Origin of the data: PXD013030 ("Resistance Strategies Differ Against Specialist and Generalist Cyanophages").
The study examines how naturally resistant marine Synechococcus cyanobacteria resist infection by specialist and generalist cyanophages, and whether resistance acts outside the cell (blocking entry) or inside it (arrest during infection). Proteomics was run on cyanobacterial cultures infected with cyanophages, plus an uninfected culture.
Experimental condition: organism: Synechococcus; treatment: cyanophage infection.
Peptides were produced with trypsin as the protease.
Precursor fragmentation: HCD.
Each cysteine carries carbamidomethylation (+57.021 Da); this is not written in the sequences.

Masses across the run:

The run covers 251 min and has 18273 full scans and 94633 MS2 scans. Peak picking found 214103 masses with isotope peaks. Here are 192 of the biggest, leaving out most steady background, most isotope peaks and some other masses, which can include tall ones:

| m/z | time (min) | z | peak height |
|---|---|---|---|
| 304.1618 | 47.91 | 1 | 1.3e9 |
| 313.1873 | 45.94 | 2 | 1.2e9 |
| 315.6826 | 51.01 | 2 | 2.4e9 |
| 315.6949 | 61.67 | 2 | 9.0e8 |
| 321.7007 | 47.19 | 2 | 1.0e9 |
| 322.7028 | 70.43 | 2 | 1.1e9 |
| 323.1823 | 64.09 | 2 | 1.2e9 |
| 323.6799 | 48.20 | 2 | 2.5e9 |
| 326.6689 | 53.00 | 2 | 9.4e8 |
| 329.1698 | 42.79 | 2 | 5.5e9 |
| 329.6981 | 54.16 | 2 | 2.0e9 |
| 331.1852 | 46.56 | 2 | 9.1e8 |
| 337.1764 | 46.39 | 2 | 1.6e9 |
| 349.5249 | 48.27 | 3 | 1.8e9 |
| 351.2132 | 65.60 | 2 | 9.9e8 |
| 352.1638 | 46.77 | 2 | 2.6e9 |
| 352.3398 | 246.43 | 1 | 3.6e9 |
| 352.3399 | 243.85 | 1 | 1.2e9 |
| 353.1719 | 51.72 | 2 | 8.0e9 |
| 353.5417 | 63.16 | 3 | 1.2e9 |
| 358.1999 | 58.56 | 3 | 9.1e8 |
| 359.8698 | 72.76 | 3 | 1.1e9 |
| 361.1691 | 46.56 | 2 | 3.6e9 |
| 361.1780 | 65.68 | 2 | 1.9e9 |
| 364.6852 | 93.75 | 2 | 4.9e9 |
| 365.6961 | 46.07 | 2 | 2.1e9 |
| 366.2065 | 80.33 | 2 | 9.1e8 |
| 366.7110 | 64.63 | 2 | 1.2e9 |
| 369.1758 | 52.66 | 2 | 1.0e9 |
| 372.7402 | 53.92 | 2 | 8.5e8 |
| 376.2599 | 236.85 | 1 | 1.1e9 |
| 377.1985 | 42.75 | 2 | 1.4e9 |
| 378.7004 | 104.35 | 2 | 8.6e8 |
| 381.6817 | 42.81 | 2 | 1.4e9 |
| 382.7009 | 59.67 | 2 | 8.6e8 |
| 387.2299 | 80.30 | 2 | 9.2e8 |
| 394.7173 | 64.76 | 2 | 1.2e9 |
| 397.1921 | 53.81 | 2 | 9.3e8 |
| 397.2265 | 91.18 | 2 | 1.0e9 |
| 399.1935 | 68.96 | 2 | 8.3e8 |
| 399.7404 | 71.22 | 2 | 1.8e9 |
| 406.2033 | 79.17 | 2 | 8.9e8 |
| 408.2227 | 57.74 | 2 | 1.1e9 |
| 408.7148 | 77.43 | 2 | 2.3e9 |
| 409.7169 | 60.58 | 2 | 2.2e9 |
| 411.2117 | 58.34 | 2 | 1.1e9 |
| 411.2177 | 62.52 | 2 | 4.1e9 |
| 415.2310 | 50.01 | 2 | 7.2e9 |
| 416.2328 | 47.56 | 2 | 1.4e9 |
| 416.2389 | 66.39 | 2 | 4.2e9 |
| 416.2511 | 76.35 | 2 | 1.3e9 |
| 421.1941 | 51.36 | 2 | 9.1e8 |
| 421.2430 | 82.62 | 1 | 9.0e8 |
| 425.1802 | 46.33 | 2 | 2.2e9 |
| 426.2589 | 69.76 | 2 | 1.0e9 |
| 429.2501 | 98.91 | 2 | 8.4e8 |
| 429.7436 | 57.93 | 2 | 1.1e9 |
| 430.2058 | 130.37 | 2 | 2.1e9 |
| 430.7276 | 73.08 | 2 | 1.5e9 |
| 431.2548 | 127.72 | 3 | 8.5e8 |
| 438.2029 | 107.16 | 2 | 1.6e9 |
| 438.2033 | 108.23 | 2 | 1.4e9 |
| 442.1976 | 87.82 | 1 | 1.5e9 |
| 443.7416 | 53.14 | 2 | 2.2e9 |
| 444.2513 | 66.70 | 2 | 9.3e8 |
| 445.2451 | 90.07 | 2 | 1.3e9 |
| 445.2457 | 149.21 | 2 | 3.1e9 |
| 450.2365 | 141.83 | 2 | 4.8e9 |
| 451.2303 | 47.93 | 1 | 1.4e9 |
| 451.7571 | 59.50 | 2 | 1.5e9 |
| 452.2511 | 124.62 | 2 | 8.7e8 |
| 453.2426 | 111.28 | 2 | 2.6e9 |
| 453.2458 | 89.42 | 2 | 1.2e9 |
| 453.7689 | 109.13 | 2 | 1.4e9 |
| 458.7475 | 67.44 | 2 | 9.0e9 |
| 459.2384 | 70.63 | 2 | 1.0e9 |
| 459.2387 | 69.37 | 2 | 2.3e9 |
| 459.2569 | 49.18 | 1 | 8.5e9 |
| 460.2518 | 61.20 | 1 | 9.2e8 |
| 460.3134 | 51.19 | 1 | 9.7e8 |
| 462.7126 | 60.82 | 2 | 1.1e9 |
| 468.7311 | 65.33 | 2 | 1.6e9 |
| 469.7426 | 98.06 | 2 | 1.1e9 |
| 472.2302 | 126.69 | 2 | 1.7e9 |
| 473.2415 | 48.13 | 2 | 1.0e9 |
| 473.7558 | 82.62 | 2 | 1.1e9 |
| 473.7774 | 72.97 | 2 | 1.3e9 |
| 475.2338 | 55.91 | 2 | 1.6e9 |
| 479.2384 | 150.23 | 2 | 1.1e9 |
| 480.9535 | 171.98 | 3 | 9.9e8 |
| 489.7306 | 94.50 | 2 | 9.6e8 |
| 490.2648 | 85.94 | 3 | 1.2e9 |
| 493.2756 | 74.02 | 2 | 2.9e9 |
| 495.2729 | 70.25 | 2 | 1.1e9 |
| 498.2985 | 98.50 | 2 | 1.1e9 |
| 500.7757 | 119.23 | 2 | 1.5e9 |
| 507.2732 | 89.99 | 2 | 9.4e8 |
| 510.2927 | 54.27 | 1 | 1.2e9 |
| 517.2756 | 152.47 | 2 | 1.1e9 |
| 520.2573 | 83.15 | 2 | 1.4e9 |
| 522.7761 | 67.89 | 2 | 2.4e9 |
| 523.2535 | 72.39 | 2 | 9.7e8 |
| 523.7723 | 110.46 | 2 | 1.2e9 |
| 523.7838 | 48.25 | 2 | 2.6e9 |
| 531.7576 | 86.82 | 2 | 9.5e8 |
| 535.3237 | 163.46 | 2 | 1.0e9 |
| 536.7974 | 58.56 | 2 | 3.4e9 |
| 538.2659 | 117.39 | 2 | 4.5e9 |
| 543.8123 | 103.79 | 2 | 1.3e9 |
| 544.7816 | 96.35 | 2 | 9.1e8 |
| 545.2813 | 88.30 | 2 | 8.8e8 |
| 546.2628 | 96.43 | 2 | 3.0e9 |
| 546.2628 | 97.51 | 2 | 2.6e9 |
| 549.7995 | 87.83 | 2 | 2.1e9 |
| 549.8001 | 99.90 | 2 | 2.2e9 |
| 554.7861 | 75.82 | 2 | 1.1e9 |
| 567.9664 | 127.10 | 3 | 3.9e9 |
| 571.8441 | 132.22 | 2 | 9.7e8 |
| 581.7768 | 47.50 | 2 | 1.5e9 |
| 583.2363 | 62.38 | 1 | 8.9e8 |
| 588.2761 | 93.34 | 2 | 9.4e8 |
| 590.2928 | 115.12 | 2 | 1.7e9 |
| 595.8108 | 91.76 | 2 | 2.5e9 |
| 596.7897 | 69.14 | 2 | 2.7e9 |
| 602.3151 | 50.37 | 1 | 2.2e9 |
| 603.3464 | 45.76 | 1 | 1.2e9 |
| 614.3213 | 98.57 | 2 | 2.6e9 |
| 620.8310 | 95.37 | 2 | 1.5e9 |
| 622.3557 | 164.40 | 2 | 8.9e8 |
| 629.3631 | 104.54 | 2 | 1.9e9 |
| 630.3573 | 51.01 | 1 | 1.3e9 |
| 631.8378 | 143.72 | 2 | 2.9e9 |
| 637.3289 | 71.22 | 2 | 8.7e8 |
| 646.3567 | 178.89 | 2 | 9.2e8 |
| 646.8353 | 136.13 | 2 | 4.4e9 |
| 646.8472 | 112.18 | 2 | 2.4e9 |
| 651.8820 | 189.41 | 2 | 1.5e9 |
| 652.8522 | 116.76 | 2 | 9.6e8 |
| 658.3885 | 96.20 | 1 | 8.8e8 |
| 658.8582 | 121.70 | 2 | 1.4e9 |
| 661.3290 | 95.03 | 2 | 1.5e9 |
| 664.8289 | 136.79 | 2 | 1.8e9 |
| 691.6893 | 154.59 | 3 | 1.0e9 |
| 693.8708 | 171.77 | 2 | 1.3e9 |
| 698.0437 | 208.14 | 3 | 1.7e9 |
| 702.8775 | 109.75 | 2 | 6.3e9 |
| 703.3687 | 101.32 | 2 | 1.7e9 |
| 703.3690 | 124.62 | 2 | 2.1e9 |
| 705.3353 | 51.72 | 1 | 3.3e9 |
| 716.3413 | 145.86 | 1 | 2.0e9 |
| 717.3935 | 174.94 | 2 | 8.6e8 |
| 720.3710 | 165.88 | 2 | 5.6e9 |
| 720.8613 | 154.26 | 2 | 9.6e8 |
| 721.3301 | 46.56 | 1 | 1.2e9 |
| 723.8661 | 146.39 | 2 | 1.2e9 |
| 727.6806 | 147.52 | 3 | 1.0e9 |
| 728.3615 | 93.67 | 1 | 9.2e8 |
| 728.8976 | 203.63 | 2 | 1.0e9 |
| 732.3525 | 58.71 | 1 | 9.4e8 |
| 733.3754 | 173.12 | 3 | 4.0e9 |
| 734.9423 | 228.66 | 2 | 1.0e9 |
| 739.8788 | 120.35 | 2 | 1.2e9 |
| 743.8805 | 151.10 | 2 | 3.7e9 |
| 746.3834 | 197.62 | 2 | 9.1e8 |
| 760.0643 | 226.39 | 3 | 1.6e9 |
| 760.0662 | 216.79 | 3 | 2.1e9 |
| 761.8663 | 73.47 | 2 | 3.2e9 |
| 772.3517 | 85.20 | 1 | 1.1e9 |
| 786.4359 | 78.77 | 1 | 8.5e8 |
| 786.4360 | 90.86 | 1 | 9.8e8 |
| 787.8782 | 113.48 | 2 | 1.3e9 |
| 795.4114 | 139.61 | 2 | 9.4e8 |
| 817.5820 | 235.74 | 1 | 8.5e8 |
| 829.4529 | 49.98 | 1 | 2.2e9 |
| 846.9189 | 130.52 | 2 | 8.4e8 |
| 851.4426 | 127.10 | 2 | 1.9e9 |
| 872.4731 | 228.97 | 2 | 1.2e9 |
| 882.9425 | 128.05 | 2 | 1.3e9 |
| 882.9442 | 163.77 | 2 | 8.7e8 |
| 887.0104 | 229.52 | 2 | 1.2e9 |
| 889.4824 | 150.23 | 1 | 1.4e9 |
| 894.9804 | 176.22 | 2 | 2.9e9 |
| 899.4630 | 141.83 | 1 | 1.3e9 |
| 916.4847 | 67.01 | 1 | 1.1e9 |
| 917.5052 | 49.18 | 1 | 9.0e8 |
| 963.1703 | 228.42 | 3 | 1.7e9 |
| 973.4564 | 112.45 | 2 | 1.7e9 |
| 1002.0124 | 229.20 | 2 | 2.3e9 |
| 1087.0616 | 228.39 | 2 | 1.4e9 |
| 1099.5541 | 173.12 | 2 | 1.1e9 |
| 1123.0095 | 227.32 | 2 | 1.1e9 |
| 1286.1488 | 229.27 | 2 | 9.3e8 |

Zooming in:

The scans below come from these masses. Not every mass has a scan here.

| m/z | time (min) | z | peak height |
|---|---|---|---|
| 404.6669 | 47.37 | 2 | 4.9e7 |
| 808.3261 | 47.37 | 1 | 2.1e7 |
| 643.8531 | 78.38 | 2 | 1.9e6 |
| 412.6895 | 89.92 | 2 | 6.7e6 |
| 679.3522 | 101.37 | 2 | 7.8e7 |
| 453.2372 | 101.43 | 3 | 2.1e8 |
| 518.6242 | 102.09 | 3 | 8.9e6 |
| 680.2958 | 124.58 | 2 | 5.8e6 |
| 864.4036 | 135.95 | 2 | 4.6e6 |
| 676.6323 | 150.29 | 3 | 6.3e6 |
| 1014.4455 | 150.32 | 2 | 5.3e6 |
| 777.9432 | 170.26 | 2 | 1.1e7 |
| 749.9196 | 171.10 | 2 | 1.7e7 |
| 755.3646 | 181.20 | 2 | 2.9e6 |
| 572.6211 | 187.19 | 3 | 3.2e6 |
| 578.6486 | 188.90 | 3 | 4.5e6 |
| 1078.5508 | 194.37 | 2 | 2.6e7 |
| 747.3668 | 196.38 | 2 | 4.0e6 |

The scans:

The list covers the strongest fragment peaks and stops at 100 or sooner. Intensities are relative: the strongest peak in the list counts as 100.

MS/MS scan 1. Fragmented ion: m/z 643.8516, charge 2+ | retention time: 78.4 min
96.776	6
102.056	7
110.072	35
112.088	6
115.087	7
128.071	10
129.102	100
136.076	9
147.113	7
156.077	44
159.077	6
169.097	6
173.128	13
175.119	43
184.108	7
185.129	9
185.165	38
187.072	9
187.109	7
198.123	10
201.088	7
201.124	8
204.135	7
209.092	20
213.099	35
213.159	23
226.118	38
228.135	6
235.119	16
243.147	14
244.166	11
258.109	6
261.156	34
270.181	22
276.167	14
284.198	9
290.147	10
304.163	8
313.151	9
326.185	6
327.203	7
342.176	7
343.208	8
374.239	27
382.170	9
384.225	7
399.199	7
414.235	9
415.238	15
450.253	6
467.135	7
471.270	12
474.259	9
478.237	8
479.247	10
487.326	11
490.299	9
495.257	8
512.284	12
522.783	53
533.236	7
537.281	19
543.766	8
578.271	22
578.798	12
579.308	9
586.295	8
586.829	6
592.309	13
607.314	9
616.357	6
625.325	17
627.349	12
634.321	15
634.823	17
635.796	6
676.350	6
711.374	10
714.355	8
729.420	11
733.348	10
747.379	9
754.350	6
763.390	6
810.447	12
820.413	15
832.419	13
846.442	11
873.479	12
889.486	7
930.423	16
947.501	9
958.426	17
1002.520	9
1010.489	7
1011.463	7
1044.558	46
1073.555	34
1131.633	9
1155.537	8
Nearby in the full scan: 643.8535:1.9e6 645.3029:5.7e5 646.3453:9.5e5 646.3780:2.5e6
Proposed peptide: NKPHVNIGTIGH [very high, 99%]
Fragment annotation: y10 2+ (522.783); y10 (1044.558); y1 (156.077); b2-NH3 (226.118); y2 (213.099); imm. H (110.072); b2 (243.147); y8 (810.447); y7 (711.374); b11 (1131.633); y9 2+ (474.259); y9 (947.501); internal-VNI (327.203); internal-VNIG (384.225); y11 2+ (586.829); y3 (326.185)

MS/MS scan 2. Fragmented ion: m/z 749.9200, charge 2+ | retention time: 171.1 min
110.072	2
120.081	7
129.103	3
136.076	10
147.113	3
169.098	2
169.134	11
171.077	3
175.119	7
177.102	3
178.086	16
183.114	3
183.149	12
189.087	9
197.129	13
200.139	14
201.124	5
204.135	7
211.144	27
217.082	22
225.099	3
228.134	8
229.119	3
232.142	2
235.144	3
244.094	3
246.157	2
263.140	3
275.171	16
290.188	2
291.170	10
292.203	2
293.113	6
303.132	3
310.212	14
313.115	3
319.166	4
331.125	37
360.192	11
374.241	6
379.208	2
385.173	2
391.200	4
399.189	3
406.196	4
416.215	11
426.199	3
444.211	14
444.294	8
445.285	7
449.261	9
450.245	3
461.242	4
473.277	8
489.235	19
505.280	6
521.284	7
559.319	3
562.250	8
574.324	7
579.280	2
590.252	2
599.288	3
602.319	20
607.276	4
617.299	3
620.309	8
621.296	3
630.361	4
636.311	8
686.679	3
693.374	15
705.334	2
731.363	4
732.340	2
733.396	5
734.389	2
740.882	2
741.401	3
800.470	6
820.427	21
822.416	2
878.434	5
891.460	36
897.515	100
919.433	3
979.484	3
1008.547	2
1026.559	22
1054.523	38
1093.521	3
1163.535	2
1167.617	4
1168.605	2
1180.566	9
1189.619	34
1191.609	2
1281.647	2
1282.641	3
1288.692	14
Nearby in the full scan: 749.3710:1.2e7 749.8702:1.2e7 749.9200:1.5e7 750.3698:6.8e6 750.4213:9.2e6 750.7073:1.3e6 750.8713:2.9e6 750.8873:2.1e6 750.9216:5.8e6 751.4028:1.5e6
Proposed peptide: unassigned

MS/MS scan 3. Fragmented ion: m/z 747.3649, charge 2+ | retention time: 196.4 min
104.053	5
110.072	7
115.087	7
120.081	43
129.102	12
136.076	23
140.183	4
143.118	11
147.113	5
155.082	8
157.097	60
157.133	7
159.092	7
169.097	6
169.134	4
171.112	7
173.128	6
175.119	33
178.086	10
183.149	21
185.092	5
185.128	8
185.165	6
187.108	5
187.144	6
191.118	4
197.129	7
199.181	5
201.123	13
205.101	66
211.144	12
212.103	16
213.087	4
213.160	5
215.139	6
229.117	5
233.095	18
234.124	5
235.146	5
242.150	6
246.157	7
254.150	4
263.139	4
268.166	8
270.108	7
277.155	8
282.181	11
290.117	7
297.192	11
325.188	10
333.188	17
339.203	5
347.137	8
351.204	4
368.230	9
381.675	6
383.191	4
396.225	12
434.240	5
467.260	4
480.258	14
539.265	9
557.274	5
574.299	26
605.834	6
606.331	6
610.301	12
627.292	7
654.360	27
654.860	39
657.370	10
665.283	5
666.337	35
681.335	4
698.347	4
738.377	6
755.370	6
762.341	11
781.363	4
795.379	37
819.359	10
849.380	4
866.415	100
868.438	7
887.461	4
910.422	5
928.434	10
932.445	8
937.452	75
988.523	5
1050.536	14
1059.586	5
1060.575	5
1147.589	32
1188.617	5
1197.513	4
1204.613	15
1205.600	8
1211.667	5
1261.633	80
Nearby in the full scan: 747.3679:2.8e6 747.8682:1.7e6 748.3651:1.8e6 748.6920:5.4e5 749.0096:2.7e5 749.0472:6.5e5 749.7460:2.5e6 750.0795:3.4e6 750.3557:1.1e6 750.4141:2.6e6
Proposed peptide: TMGGPLAAEWFSAR [very high, 99%]
Fragment annotation: y7 (866.415); y12 (1261.633); y8 (937.452); a2 (205.101); imm. F (120.081); y6 (795.379); y5 (666.337); y1 (175.119); y10 (1147.589); y10 2+ (574.299); internal-PL-CO (183.149); b2 (233.095); y3 (333.188); internal-GGP (212.103); y11 (1204.613); y9 (1050.536); y4 (480.258); internal-PL (211.144); b7-H2O (610.301); internal-PLA (282.181); internal-GGPL (325.188); b6-H2O (539.265); internal-GP (155.082); internal-GPL (268.166); internal-LA (185.128); b4 (347.137); y2 (246.157); b3 (290.117); internal-LA-CO (157.133); imm. W (159.092); b6 (557.274); internal-GPLA (339.203); imm. M (104.053); b8-H2O (681.335)

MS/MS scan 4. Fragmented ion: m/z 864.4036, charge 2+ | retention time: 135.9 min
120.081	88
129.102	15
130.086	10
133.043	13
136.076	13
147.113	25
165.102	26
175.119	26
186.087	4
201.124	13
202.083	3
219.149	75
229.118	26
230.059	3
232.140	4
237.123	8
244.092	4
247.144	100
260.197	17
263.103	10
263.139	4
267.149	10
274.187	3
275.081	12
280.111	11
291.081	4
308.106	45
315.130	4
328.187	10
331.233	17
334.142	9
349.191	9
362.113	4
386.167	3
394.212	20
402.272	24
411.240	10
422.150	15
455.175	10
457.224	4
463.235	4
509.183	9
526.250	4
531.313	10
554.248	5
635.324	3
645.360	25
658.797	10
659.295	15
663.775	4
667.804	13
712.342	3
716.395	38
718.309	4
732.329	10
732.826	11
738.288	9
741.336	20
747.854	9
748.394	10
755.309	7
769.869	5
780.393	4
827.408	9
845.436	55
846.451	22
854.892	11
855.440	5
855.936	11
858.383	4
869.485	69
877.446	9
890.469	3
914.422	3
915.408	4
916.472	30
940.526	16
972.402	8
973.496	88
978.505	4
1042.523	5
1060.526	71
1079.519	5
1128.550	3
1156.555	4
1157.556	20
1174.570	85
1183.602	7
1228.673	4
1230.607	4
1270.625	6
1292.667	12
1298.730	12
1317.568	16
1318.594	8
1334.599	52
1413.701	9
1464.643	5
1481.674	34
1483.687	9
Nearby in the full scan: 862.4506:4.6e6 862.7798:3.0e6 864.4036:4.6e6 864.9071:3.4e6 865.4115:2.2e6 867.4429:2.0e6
Proposed peptide: VFFCNSGAEANEAAIK [very high, 99%]
Fragment annotation: b2 (247.144); y10 (973.496); imm. F (120.081); y12 (1174.570); a2 (219.149); y11 (1060.526); y8 (845.436); y13 (1334.599); internal-FC (308.106); y7 (716.395); y14 (1481.674); y9 (916.472); y6 (645.360); y1 (147.113); y4 (402.272); b3 (394.212); y14 2+ (741.336); y3 (331.233); y2 (260.197); y13-NH3 (1317.568); y1-H2O (129.102); internal-FCN (422.150); y13-NH3 2+ (659.295); y13 2+ (667.804); imm. C(cam) (133.043); internal-CN (275.081); y14-NH3 2+ (732.826); internal-FC-CO (280.111); y14-H2O 2+ (732.329); y5 (531.313); y13-H2O 2+ (658.797); internal-FFC (455.175); y1-NH3 (130.086); internal-FCNS (509.183); b6-NH3 (738.288); b4 (554.248); y14-NH3 (1464.643); y11-H2O (1042.523); internal-AN (186.087); internal-EAN (315.130); a4 (526.250); internal-CNS (362.113); internal-NE (244.092); y12-H2O (1156.555); internal-AEAN (386.167); internal-NS (202.083)

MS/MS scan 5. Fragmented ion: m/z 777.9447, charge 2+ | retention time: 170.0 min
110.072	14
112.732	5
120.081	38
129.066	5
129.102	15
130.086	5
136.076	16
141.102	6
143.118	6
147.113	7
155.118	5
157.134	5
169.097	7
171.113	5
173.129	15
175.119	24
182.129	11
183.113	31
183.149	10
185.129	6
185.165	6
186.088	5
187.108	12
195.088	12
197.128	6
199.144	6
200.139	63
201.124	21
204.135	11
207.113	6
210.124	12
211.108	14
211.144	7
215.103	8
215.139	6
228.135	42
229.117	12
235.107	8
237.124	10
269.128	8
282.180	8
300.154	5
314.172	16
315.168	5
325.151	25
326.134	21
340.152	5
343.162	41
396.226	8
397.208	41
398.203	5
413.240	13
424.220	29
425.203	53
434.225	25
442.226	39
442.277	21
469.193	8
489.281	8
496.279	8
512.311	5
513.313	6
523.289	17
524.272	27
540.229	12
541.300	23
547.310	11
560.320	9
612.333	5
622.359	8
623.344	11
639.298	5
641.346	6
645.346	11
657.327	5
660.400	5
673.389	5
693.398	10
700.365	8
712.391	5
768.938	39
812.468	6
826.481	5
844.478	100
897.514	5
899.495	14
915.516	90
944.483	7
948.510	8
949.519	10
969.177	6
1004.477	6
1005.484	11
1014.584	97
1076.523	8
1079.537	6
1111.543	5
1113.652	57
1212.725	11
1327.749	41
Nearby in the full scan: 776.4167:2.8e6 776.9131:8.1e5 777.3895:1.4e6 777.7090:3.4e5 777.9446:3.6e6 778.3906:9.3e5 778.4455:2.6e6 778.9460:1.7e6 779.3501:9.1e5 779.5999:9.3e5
Proposed peptide: NVEVVVAPSLLTEGK [very high, 99%]
Fragment annotation: y8 (844.478); y10 (1014.584); y9 (915.516); y11 (1113.652); b4-NH3 (425.203); b3 (343.162); b4 (442.226); p-H2O 2+ (768.938); internal-SL-H2O (183.113); b4-H2O (424.220); b5-NH3 (524.272); y4 (434.225); b3-H2O (325.151); b5 (541.300); internal-SL (201.124); b3-NH3 (326.134); b5-H2O (523.289); internal-SL-CO (173.129); y1-H2O (129.102); internal-VE-H2O (211.108); internal-VE (229.117); y2-NH3 (187.108); b6-NH3 (623.344); y5 (547.310); y2 (204.135); y12 (1212.725); b7-H2O (693.398); b6-H2O (622.359); internal-AP (169.097); y1 (147.113); internal-VV (199.144); internal-AP-CO (141.102); internal-VA-CO (143.118); internal-LT (215.139); internal-LT-H2O (197.128); internal-PSLLT (512.311); y6 (660.400); y1-NH3 (130.086); internal-VA (171.113); a3 (315.168)

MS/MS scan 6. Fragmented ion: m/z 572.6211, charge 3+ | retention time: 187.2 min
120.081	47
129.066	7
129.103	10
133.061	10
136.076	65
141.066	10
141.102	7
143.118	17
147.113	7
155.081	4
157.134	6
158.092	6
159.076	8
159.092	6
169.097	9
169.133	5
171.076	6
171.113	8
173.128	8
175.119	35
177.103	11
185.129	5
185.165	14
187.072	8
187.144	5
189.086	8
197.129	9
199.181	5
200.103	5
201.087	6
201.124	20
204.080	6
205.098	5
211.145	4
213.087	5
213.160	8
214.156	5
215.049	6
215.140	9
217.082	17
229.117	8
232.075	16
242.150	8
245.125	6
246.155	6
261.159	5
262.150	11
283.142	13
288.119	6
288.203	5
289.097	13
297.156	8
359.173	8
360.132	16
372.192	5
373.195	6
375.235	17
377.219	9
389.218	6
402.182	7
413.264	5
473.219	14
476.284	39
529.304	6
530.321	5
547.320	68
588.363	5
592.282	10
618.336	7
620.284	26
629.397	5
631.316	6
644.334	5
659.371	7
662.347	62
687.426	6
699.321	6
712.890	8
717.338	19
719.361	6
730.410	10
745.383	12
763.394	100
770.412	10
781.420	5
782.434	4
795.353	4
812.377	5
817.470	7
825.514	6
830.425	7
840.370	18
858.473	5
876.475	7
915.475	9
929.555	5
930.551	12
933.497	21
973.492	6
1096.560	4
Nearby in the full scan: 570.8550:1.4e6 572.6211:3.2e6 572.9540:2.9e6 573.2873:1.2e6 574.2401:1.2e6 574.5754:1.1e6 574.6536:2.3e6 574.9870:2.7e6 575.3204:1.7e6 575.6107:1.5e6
Proposed peptide: ACQLFYGITDATLSR [very high, 99%]
Fragment annotation: y7 (763.394); y5 (547.320); imm. Y (136.076); y6 (662.347); imm. F (120.081); y4 (476.284); y1 (175.119); b5 (620.284); y9 (933.497); internal-LS (201.124); b7 (840.370); internal-GI-CO (143.118); internal-TD (217.082); y3 (375.235); b2 (232.075); b3 (360.132); b4 (473.219); internal-CQ (289.097); y7-H2O (745.383); y2 (262.150); internal-IT (215.140); internal-IT-H2O (197.129); internal-GI (171.113); internal-DA-CO (159.076); internal-TD-CO (189.086); internal-DA (187.072); internal-LS-CO (173.128); internal-QL (242.150); y8 (876.475); internal-CQL (402.182); internal-TDA (288.119); y1-NH3 (158.092); y7-H2O 2+ (373.195); y2-NH3 (245.125); a2 (204.080); y5-H2O (529.304); internal-QLF (389.218); a7 (812.377); internal-QL-CO (214.156); y8-H2O (858.473); internal-IT-CO (187.144); y6-H2O (644.334); internal-LF (261.159); y10 (1096.560)

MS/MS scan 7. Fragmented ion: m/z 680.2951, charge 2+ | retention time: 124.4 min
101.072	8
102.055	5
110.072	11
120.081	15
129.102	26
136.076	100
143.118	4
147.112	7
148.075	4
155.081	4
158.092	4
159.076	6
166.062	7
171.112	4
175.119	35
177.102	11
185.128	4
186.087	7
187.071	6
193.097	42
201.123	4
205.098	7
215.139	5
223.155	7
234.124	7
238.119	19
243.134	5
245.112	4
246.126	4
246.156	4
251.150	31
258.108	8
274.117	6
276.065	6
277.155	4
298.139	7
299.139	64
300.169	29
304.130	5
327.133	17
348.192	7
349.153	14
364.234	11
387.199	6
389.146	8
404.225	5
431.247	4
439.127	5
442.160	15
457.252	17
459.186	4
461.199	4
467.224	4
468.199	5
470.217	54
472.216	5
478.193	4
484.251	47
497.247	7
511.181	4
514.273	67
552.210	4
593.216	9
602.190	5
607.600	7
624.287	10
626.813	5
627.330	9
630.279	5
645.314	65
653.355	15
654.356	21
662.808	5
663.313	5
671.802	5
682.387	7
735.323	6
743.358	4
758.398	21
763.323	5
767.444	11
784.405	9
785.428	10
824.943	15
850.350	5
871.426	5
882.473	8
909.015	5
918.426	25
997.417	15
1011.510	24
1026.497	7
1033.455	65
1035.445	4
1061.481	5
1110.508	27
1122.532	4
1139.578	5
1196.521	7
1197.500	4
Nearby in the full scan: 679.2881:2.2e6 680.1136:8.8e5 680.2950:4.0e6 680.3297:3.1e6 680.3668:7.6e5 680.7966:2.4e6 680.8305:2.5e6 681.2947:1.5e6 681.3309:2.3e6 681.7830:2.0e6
Proposed peptide: YYDCLMGPNAR [very high, 99%]
Fragment annotation: imm. Y (136.076); y5 (514.273); y6 (645.314); y9 (1033.455); a2 (299.139); y1 (175.119); y8 (918.426); y7 (758.398); y4 (457.252); b2 (327.133); b3 (442.160); internal-DCL (389.146); y10 (1196.521); y5-NH3 (497.247); internal-YDC (439.127); b4 (602.190); y2 (246.156); y1-NH3 (158.092); internal-YDCL (552.210)

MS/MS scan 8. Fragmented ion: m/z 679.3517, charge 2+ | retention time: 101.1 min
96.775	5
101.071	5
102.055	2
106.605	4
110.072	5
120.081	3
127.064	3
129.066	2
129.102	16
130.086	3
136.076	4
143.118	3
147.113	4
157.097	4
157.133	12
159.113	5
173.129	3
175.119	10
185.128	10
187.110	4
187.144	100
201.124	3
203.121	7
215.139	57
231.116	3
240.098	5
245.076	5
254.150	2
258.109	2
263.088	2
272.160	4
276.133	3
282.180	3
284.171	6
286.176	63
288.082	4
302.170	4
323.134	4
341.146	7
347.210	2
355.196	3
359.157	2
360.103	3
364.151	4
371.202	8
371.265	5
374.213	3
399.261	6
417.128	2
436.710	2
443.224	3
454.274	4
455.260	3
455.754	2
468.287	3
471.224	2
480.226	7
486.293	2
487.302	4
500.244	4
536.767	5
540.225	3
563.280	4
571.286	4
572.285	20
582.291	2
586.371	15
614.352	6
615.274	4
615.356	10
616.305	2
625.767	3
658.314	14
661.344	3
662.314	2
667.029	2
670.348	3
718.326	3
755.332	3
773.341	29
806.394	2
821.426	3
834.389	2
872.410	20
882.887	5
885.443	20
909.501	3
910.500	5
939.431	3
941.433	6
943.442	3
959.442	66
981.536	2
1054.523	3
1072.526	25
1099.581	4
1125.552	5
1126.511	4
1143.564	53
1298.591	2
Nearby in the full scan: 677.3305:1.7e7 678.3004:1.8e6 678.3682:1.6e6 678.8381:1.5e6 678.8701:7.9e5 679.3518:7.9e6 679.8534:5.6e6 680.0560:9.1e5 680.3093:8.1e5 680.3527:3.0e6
Proposed peptide: TIALSVDSAESHK [very high, 99%]
Fragment annotation: a2 (187.144); y9 (959.442); b3 (286.176); b2 (215.139); y11 (1143.564); y7 (773.341); y10 (1072.526); y11 2+ (572.285); y8 (872.410); y1-H2O (129.102); y6 (658.314); internal-IA-CO (157.133); internal-IA (185.128); y3 (371.202); y9 2+ (480.226); y2 (284.171); b4 (399.261); y9-H2O (941.433); y10 2+ (536.767); imm. H (110.072); internal-SV-CO (159.113); y11-H2O (1125.552); a4 (371.265); y11-H2O 2+ (563.280); y4 (500.244); y1 (147.113); y5 (571.286); internal-SV (187.110); internal-ALS (272.160); internal-LS (201.124); b5-H2O (468.287); y10-H2O (1054.523); y1-NH3 (130.086); p-H2O 2+ (670.348); y7-H2O (755.332); internal-LS-CO (173.129); internal-ALS-H2O (254.150); imm. E (102.055); b5 (486.293); y8 2+ (436.710); y9-H2O 2+ (471.224)

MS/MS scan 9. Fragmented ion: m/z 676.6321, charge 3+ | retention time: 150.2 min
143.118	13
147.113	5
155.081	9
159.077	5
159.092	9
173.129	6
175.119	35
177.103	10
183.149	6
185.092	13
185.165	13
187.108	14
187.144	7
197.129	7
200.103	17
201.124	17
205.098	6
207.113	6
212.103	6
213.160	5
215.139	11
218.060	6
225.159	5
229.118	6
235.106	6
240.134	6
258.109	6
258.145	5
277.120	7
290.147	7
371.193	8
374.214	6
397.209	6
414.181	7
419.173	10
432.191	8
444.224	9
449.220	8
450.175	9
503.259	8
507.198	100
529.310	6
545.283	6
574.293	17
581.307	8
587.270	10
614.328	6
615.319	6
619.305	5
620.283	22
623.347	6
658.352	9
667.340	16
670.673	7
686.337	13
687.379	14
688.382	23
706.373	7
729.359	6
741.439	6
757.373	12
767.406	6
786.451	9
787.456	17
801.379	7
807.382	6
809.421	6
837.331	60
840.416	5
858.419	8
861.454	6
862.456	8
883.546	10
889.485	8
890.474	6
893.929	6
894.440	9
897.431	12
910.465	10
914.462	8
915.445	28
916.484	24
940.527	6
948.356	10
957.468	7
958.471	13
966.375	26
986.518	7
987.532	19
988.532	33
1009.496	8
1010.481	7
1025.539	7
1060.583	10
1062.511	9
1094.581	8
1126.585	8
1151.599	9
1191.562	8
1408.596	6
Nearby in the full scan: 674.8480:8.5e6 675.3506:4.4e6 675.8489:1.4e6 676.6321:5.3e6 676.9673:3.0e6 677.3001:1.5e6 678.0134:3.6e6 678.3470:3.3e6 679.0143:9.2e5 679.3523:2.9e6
Proposed peptide: DDVKEVATGFECGIGCDR [very high, 99%]
Fragment annotation: y4 (507.198); y7 (837.331); y1 (175.119); b9 (915.445); y8 (966.375); y5 (620.283); b6 (686.337); b9-H2O (897.431); b7 (757.373); y7 2+ (419.173); b5 (587.270); y8-H2O (948.356); y3 (450.175); b10 (1062.511); b8 (858.419); b11 (1191.562); b9-H2O 2+ (449.220); y2 (290.147); b13 (1408.596); b8-H2O (840.416)

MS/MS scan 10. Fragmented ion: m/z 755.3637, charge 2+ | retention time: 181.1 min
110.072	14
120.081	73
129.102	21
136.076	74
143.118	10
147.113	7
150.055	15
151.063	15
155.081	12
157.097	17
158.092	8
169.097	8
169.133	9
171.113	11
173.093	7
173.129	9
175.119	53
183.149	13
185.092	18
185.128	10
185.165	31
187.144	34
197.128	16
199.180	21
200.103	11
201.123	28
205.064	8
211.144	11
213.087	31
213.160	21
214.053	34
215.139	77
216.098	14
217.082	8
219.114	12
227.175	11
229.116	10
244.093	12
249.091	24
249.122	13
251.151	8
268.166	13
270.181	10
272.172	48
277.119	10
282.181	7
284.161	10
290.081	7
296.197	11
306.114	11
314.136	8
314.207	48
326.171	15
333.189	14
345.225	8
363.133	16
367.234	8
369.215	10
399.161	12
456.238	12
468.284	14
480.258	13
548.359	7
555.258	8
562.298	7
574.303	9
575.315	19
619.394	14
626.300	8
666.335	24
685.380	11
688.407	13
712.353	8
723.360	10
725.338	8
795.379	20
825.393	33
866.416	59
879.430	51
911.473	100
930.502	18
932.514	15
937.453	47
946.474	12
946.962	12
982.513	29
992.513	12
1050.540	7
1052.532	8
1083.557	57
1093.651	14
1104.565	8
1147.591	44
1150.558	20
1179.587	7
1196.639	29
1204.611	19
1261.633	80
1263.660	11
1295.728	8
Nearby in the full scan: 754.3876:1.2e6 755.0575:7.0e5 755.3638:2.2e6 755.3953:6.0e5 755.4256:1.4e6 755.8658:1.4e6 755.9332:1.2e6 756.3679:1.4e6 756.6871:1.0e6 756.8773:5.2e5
Relative to scan 3, the neutral mass is about 16.00 Da heavier. Recurring here: scan 3's y6, y7, y8, y9, y10, y10 2+, y11 and y12. Shifted by that mass: scan 3's b2 to 249.091, b3 to 306.114, b4 to 363.133.
Proposed peptide: TM[Oxidation]GGPLAAEWFSAR [very high, 99%]
Fragment annotation: y12 (1261.633); imm. F (120.081); y7 (866.416); y1 (175.119); y8 (937.453); y10 (1147.591); y5 (666.335); b2 (249.091); y6 (795.379); y11 (1204.611); b2-CH4SO (185.092); b4 (363.133); y3 (333.189); y4 (480.258); internal-GPL (268.166); b3 (306.114); p-CH4SO 2+ (723.360); y10 2+ (574.303); b7-H2O (626.300); b6-H2O (555.258); y1-NH3 (158.092); internal-PLA (282.181); y9 (1050.540)

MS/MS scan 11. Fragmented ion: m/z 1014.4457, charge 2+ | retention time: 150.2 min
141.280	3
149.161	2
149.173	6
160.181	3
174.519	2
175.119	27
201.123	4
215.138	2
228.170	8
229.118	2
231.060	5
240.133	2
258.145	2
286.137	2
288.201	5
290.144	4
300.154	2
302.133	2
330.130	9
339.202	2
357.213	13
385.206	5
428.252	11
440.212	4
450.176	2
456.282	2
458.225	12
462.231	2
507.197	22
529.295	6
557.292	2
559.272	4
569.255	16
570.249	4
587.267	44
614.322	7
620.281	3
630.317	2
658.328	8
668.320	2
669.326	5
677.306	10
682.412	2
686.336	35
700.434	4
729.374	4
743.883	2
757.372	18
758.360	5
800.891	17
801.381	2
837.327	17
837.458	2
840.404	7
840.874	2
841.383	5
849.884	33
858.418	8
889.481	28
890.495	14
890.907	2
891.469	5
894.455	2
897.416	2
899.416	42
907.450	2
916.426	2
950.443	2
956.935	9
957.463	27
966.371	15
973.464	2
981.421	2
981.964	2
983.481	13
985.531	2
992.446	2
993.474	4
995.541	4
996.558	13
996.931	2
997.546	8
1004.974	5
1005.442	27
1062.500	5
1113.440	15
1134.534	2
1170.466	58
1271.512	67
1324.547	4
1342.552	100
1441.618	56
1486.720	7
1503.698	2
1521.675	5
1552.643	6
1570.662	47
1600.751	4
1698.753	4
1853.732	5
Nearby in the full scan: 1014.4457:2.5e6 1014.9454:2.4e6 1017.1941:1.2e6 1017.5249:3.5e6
Same neutral mass as scan 9, at another charge and at about the same time. Shared peaks include scan 9's b10, y1, y2, y3, y4, y5, y7 and y8.
Proposed peptide: DDVKEVATGFECGIGCDR [very high, 99%]
Fragment annotation: y12 (1342.552); y11 (1271.512); y10 (1170.466); y13 (1441.618); y14 (1570.662); b5 (587.267); y16 2+ (899.416); b6 (686.336); y15 2+ (849.884); y1 (175.119); p-H2O 2+ (1005.442); y4 (507.197); b7 (757.372); y7 (837.327); b5-H2O (569.255); y9 (1113.440); y8 (966.371); internal-VKE (357.213); b4 (458.225); internal-KEVA (428.252); y6 (677.306); y17 2+ (956.935); b3 (330.130); b8 (858.418); internal-VK (228.170); b8-H2O (840.404); y14-H2O (1552.643); b2 (231.060); b10 (1062.500); b8-NH3 (841.383); b14 (1521.675); y2 (290.144); y12-H2O (1324.547); b4-H2O (440.212); y15 (1698.753); a7 (729.374); internal-EV-CO (201.123); a5 (559.272); y5 (620.281); internal-KE (258.145); y3 (450.176); internal-EVA (300.154); internal-KE-H2O (240.133); internal-VKE-H2O (339.202); internal-EV (229.118); y16-NH3 2+ (890.907); b6-H2O (668.320); a3 (302.133); y15-H2O 2+ (840.874); internal-VKEV (456.282)

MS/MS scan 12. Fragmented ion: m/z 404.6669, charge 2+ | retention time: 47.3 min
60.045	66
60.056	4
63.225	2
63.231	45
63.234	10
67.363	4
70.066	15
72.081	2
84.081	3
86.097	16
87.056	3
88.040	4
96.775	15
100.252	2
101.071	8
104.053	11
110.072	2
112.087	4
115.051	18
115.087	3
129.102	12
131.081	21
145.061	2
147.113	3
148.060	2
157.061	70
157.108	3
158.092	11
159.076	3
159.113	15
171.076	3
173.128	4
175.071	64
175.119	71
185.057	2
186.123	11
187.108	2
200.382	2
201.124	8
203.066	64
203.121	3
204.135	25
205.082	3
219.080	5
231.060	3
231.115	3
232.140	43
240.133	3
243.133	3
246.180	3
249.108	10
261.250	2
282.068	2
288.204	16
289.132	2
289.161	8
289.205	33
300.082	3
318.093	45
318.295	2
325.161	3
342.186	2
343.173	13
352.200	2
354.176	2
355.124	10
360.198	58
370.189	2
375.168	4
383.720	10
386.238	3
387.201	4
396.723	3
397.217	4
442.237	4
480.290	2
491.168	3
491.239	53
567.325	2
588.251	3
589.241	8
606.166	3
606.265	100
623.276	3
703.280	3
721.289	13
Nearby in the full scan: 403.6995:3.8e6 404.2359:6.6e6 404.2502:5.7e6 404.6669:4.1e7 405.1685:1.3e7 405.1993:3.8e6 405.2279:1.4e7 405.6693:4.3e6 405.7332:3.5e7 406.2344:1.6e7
Proposed peptide: SDDMQGR [very high, 99%]
Fragment annotation: y5 (606.265); y1 (175.119); a1 (60.045); a2 (175.071); b2 (203.066); y3 (360.198); y4 (491.239); b3 (318.093); y2 (232.140); y3-NH3 (343.173); y6 (721.289); imm. M (104.053); y1-NH3 (158.092); y5-NH3 (589.241); imm. Q (101.071); imm. R-NH3 (112.087); imm. D (88.040); b3-H2O (300.082); y1-H2O (157.108); y5-H2O (588.251); y6-H2O (703.280); internal-DD (231.060); b2-H2O (185.057); y3-H2O (342.186)

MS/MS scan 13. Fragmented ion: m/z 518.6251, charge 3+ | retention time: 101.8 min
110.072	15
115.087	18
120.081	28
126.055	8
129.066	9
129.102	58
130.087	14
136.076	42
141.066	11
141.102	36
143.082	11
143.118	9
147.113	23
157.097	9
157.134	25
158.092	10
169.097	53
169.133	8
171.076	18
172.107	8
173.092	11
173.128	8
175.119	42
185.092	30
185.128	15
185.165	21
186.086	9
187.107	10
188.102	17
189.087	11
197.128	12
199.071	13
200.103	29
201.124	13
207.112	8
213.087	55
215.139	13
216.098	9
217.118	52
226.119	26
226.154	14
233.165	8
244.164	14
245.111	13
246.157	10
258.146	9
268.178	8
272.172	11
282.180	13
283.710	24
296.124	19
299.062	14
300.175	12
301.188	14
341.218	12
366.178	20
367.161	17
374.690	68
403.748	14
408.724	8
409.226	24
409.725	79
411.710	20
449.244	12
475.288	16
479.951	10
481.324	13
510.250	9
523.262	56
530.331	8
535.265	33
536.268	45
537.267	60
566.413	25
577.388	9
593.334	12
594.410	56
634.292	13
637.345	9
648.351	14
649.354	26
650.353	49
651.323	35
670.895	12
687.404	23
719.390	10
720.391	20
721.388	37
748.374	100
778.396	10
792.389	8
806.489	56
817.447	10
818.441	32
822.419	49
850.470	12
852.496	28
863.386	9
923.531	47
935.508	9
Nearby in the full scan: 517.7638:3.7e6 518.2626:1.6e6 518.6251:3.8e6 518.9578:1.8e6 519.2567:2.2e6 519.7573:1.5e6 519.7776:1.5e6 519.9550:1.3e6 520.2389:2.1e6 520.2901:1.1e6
Proposed peptide: KRPVLPDPQFNSR [very high, 99%]
Fragment annotation: y6 (748.374); y6 2+ (374.690); y9 2+ (537.267); b5 (594.410); y4 (523.262); b7 (806.489); y1 (175.119); y5 (651.323); imm. F (120.081); a5 (566.413); y6-NH3 2+ (366.178); b7 2+ (403.748); b4 (481.324); y5-NH3 (634.292); y1-NH3 (158.092); b5-NH3 (577.388); b2-NH3 (268.178)

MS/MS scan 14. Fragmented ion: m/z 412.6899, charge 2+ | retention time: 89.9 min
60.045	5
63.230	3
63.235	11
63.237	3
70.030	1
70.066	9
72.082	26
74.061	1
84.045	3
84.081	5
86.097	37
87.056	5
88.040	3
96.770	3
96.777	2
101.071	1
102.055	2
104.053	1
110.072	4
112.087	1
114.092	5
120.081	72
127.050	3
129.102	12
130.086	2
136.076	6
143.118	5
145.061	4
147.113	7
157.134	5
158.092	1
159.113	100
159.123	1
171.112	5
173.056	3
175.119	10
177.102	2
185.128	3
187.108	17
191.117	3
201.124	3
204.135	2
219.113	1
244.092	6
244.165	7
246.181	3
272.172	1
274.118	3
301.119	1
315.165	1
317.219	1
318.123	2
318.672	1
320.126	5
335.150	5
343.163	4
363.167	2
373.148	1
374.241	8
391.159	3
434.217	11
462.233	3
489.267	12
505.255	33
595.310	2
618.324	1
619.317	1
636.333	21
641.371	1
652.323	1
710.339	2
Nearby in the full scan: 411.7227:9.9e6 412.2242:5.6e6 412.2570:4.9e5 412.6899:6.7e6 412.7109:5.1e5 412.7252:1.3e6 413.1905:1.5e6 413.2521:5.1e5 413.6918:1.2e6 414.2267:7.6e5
Proposed peptide: DGFAVCR [high, 95%]
Fragment annotation: imm. F (120.081); y4 (505.255); imm. V (72.082); y3 (434.217); y1 (175.119); y2 (335.150); b3 (320.126); a2 (145.061); b4 (391.159); b2 (173.056); a1 (88.040); a4 (363.167); y2-NH3 (318.123); y5 (652.323); imm. R-NH3 (112.087); y1-NH3 (158.092); b4-H2O (373.148)

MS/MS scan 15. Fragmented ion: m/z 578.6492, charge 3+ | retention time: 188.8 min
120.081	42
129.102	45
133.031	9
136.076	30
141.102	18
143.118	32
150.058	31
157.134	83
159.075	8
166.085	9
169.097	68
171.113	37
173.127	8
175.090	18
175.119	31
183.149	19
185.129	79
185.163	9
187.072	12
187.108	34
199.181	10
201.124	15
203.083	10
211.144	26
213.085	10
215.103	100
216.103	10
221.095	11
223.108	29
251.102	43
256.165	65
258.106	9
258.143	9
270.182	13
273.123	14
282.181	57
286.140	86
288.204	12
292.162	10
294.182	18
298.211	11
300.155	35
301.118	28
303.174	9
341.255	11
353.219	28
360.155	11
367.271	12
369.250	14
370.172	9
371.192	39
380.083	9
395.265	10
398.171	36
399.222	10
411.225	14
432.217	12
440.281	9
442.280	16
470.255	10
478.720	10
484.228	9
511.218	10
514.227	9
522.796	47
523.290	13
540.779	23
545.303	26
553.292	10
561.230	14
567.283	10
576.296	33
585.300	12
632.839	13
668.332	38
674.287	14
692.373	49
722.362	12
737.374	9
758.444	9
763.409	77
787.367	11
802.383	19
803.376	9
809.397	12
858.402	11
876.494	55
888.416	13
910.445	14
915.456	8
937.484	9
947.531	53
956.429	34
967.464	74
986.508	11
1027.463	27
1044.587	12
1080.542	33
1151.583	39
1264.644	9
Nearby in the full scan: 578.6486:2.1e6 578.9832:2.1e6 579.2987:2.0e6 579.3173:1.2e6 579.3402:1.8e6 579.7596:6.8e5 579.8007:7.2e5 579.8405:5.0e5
Proposed peptide: VDALAIAIGTSHGAYKF [very high, 99%]
Fragment annotation: b2 (215.103); b3 (286.140); y9 (967.464); internal-ALA (256.165); imm. F (120.081); internal-DALA (371.192); y11 (1151.583); internal-DAL (300.155); a2 (187.108); y10 (1080.542); y11 2+ (576.296); imm. Y (136.076); y10 2+ (540.779); y2 (294.182); internal-ALAI (369.250); y8 (910.445); y12 2+ (632.839); y6 (722.362); y7 (809.397); y5 (585.300); internal-LAI (298.211); b4 (399.222); b5 (470.255); y11-H2O 2+ (567.283); b2 iso1 (216.103); y1 (166.085); a3 (258.143); y12 (1264.644); y9 2+ (484.228)

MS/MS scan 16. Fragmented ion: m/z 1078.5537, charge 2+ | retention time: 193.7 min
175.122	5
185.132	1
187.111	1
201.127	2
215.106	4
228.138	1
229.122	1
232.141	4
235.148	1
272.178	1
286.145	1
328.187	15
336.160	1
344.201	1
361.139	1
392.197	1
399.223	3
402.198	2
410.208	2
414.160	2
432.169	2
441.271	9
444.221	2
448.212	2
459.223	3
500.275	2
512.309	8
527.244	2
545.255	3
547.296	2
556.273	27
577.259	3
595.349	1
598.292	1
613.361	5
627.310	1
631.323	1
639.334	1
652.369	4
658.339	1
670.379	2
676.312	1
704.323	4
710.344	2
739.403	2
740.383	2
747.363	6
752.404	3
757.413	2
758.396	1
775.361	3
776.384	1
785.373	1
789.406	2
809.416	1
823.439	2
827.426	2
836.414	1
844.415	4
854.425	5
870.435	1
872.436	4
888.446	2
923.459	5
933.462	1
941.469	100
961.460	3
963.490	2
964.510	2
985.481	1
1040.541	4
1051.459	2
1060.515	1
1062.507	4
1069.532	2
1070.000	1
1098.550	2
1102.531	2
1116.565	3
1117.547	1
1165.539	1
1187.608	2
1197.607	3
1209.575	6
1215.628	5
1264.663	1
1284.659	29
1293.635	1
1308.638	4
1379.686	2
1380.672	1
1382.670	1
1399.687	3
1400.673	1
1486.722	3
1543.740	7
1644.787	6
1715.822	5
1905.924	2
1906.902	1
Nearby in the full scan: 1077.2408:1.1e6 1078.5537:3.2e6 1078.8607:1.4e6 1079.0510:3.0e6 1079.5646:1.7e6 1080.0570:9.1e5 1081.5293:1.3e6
Proposed peptide: unidentified

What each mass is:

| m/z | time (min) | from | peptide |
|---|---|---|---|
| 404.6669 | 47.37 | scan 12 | SDDMQGR |
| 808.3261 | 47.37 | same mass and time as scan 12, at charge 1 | SDDMQGR |
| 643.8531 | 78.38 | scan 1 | NKPHVNIGTIGH |
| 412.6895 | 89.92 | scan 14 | DGFAVCR |
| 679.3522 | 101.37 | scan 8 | TIALSVDSAESHK |
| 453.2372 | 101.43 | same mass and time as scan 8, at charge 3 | TIALSVDSAESHK |
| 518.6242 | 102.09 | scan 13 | KRPVLPDPQFNSR |
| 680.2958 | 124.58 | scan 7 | YYDCLMGPNAR |
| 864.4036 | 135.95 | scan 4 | VFFCNSGAEANEAAIK |
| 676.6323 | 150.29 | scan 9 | DDVKEVATGFECGIGCDR |
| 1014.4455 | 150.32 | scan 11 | DDVKEVATGFECGIGCDR |
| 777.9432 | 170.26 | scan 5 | NVEVVVAPSLLTEGK |
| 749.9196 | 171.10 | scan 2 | unlabelled |
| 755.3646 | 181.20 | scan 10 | TM[Oxidation]GGPLAAEWFSAR |
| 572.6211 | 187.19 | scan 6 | ACQLFYGITDATLSR |
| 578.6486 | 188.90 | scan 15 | VDALAIAIGTSHGAYKF |
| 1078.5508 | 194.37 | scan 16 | unlabelled |
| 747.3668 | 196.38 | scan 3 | TMGGPLAAEWFSAR |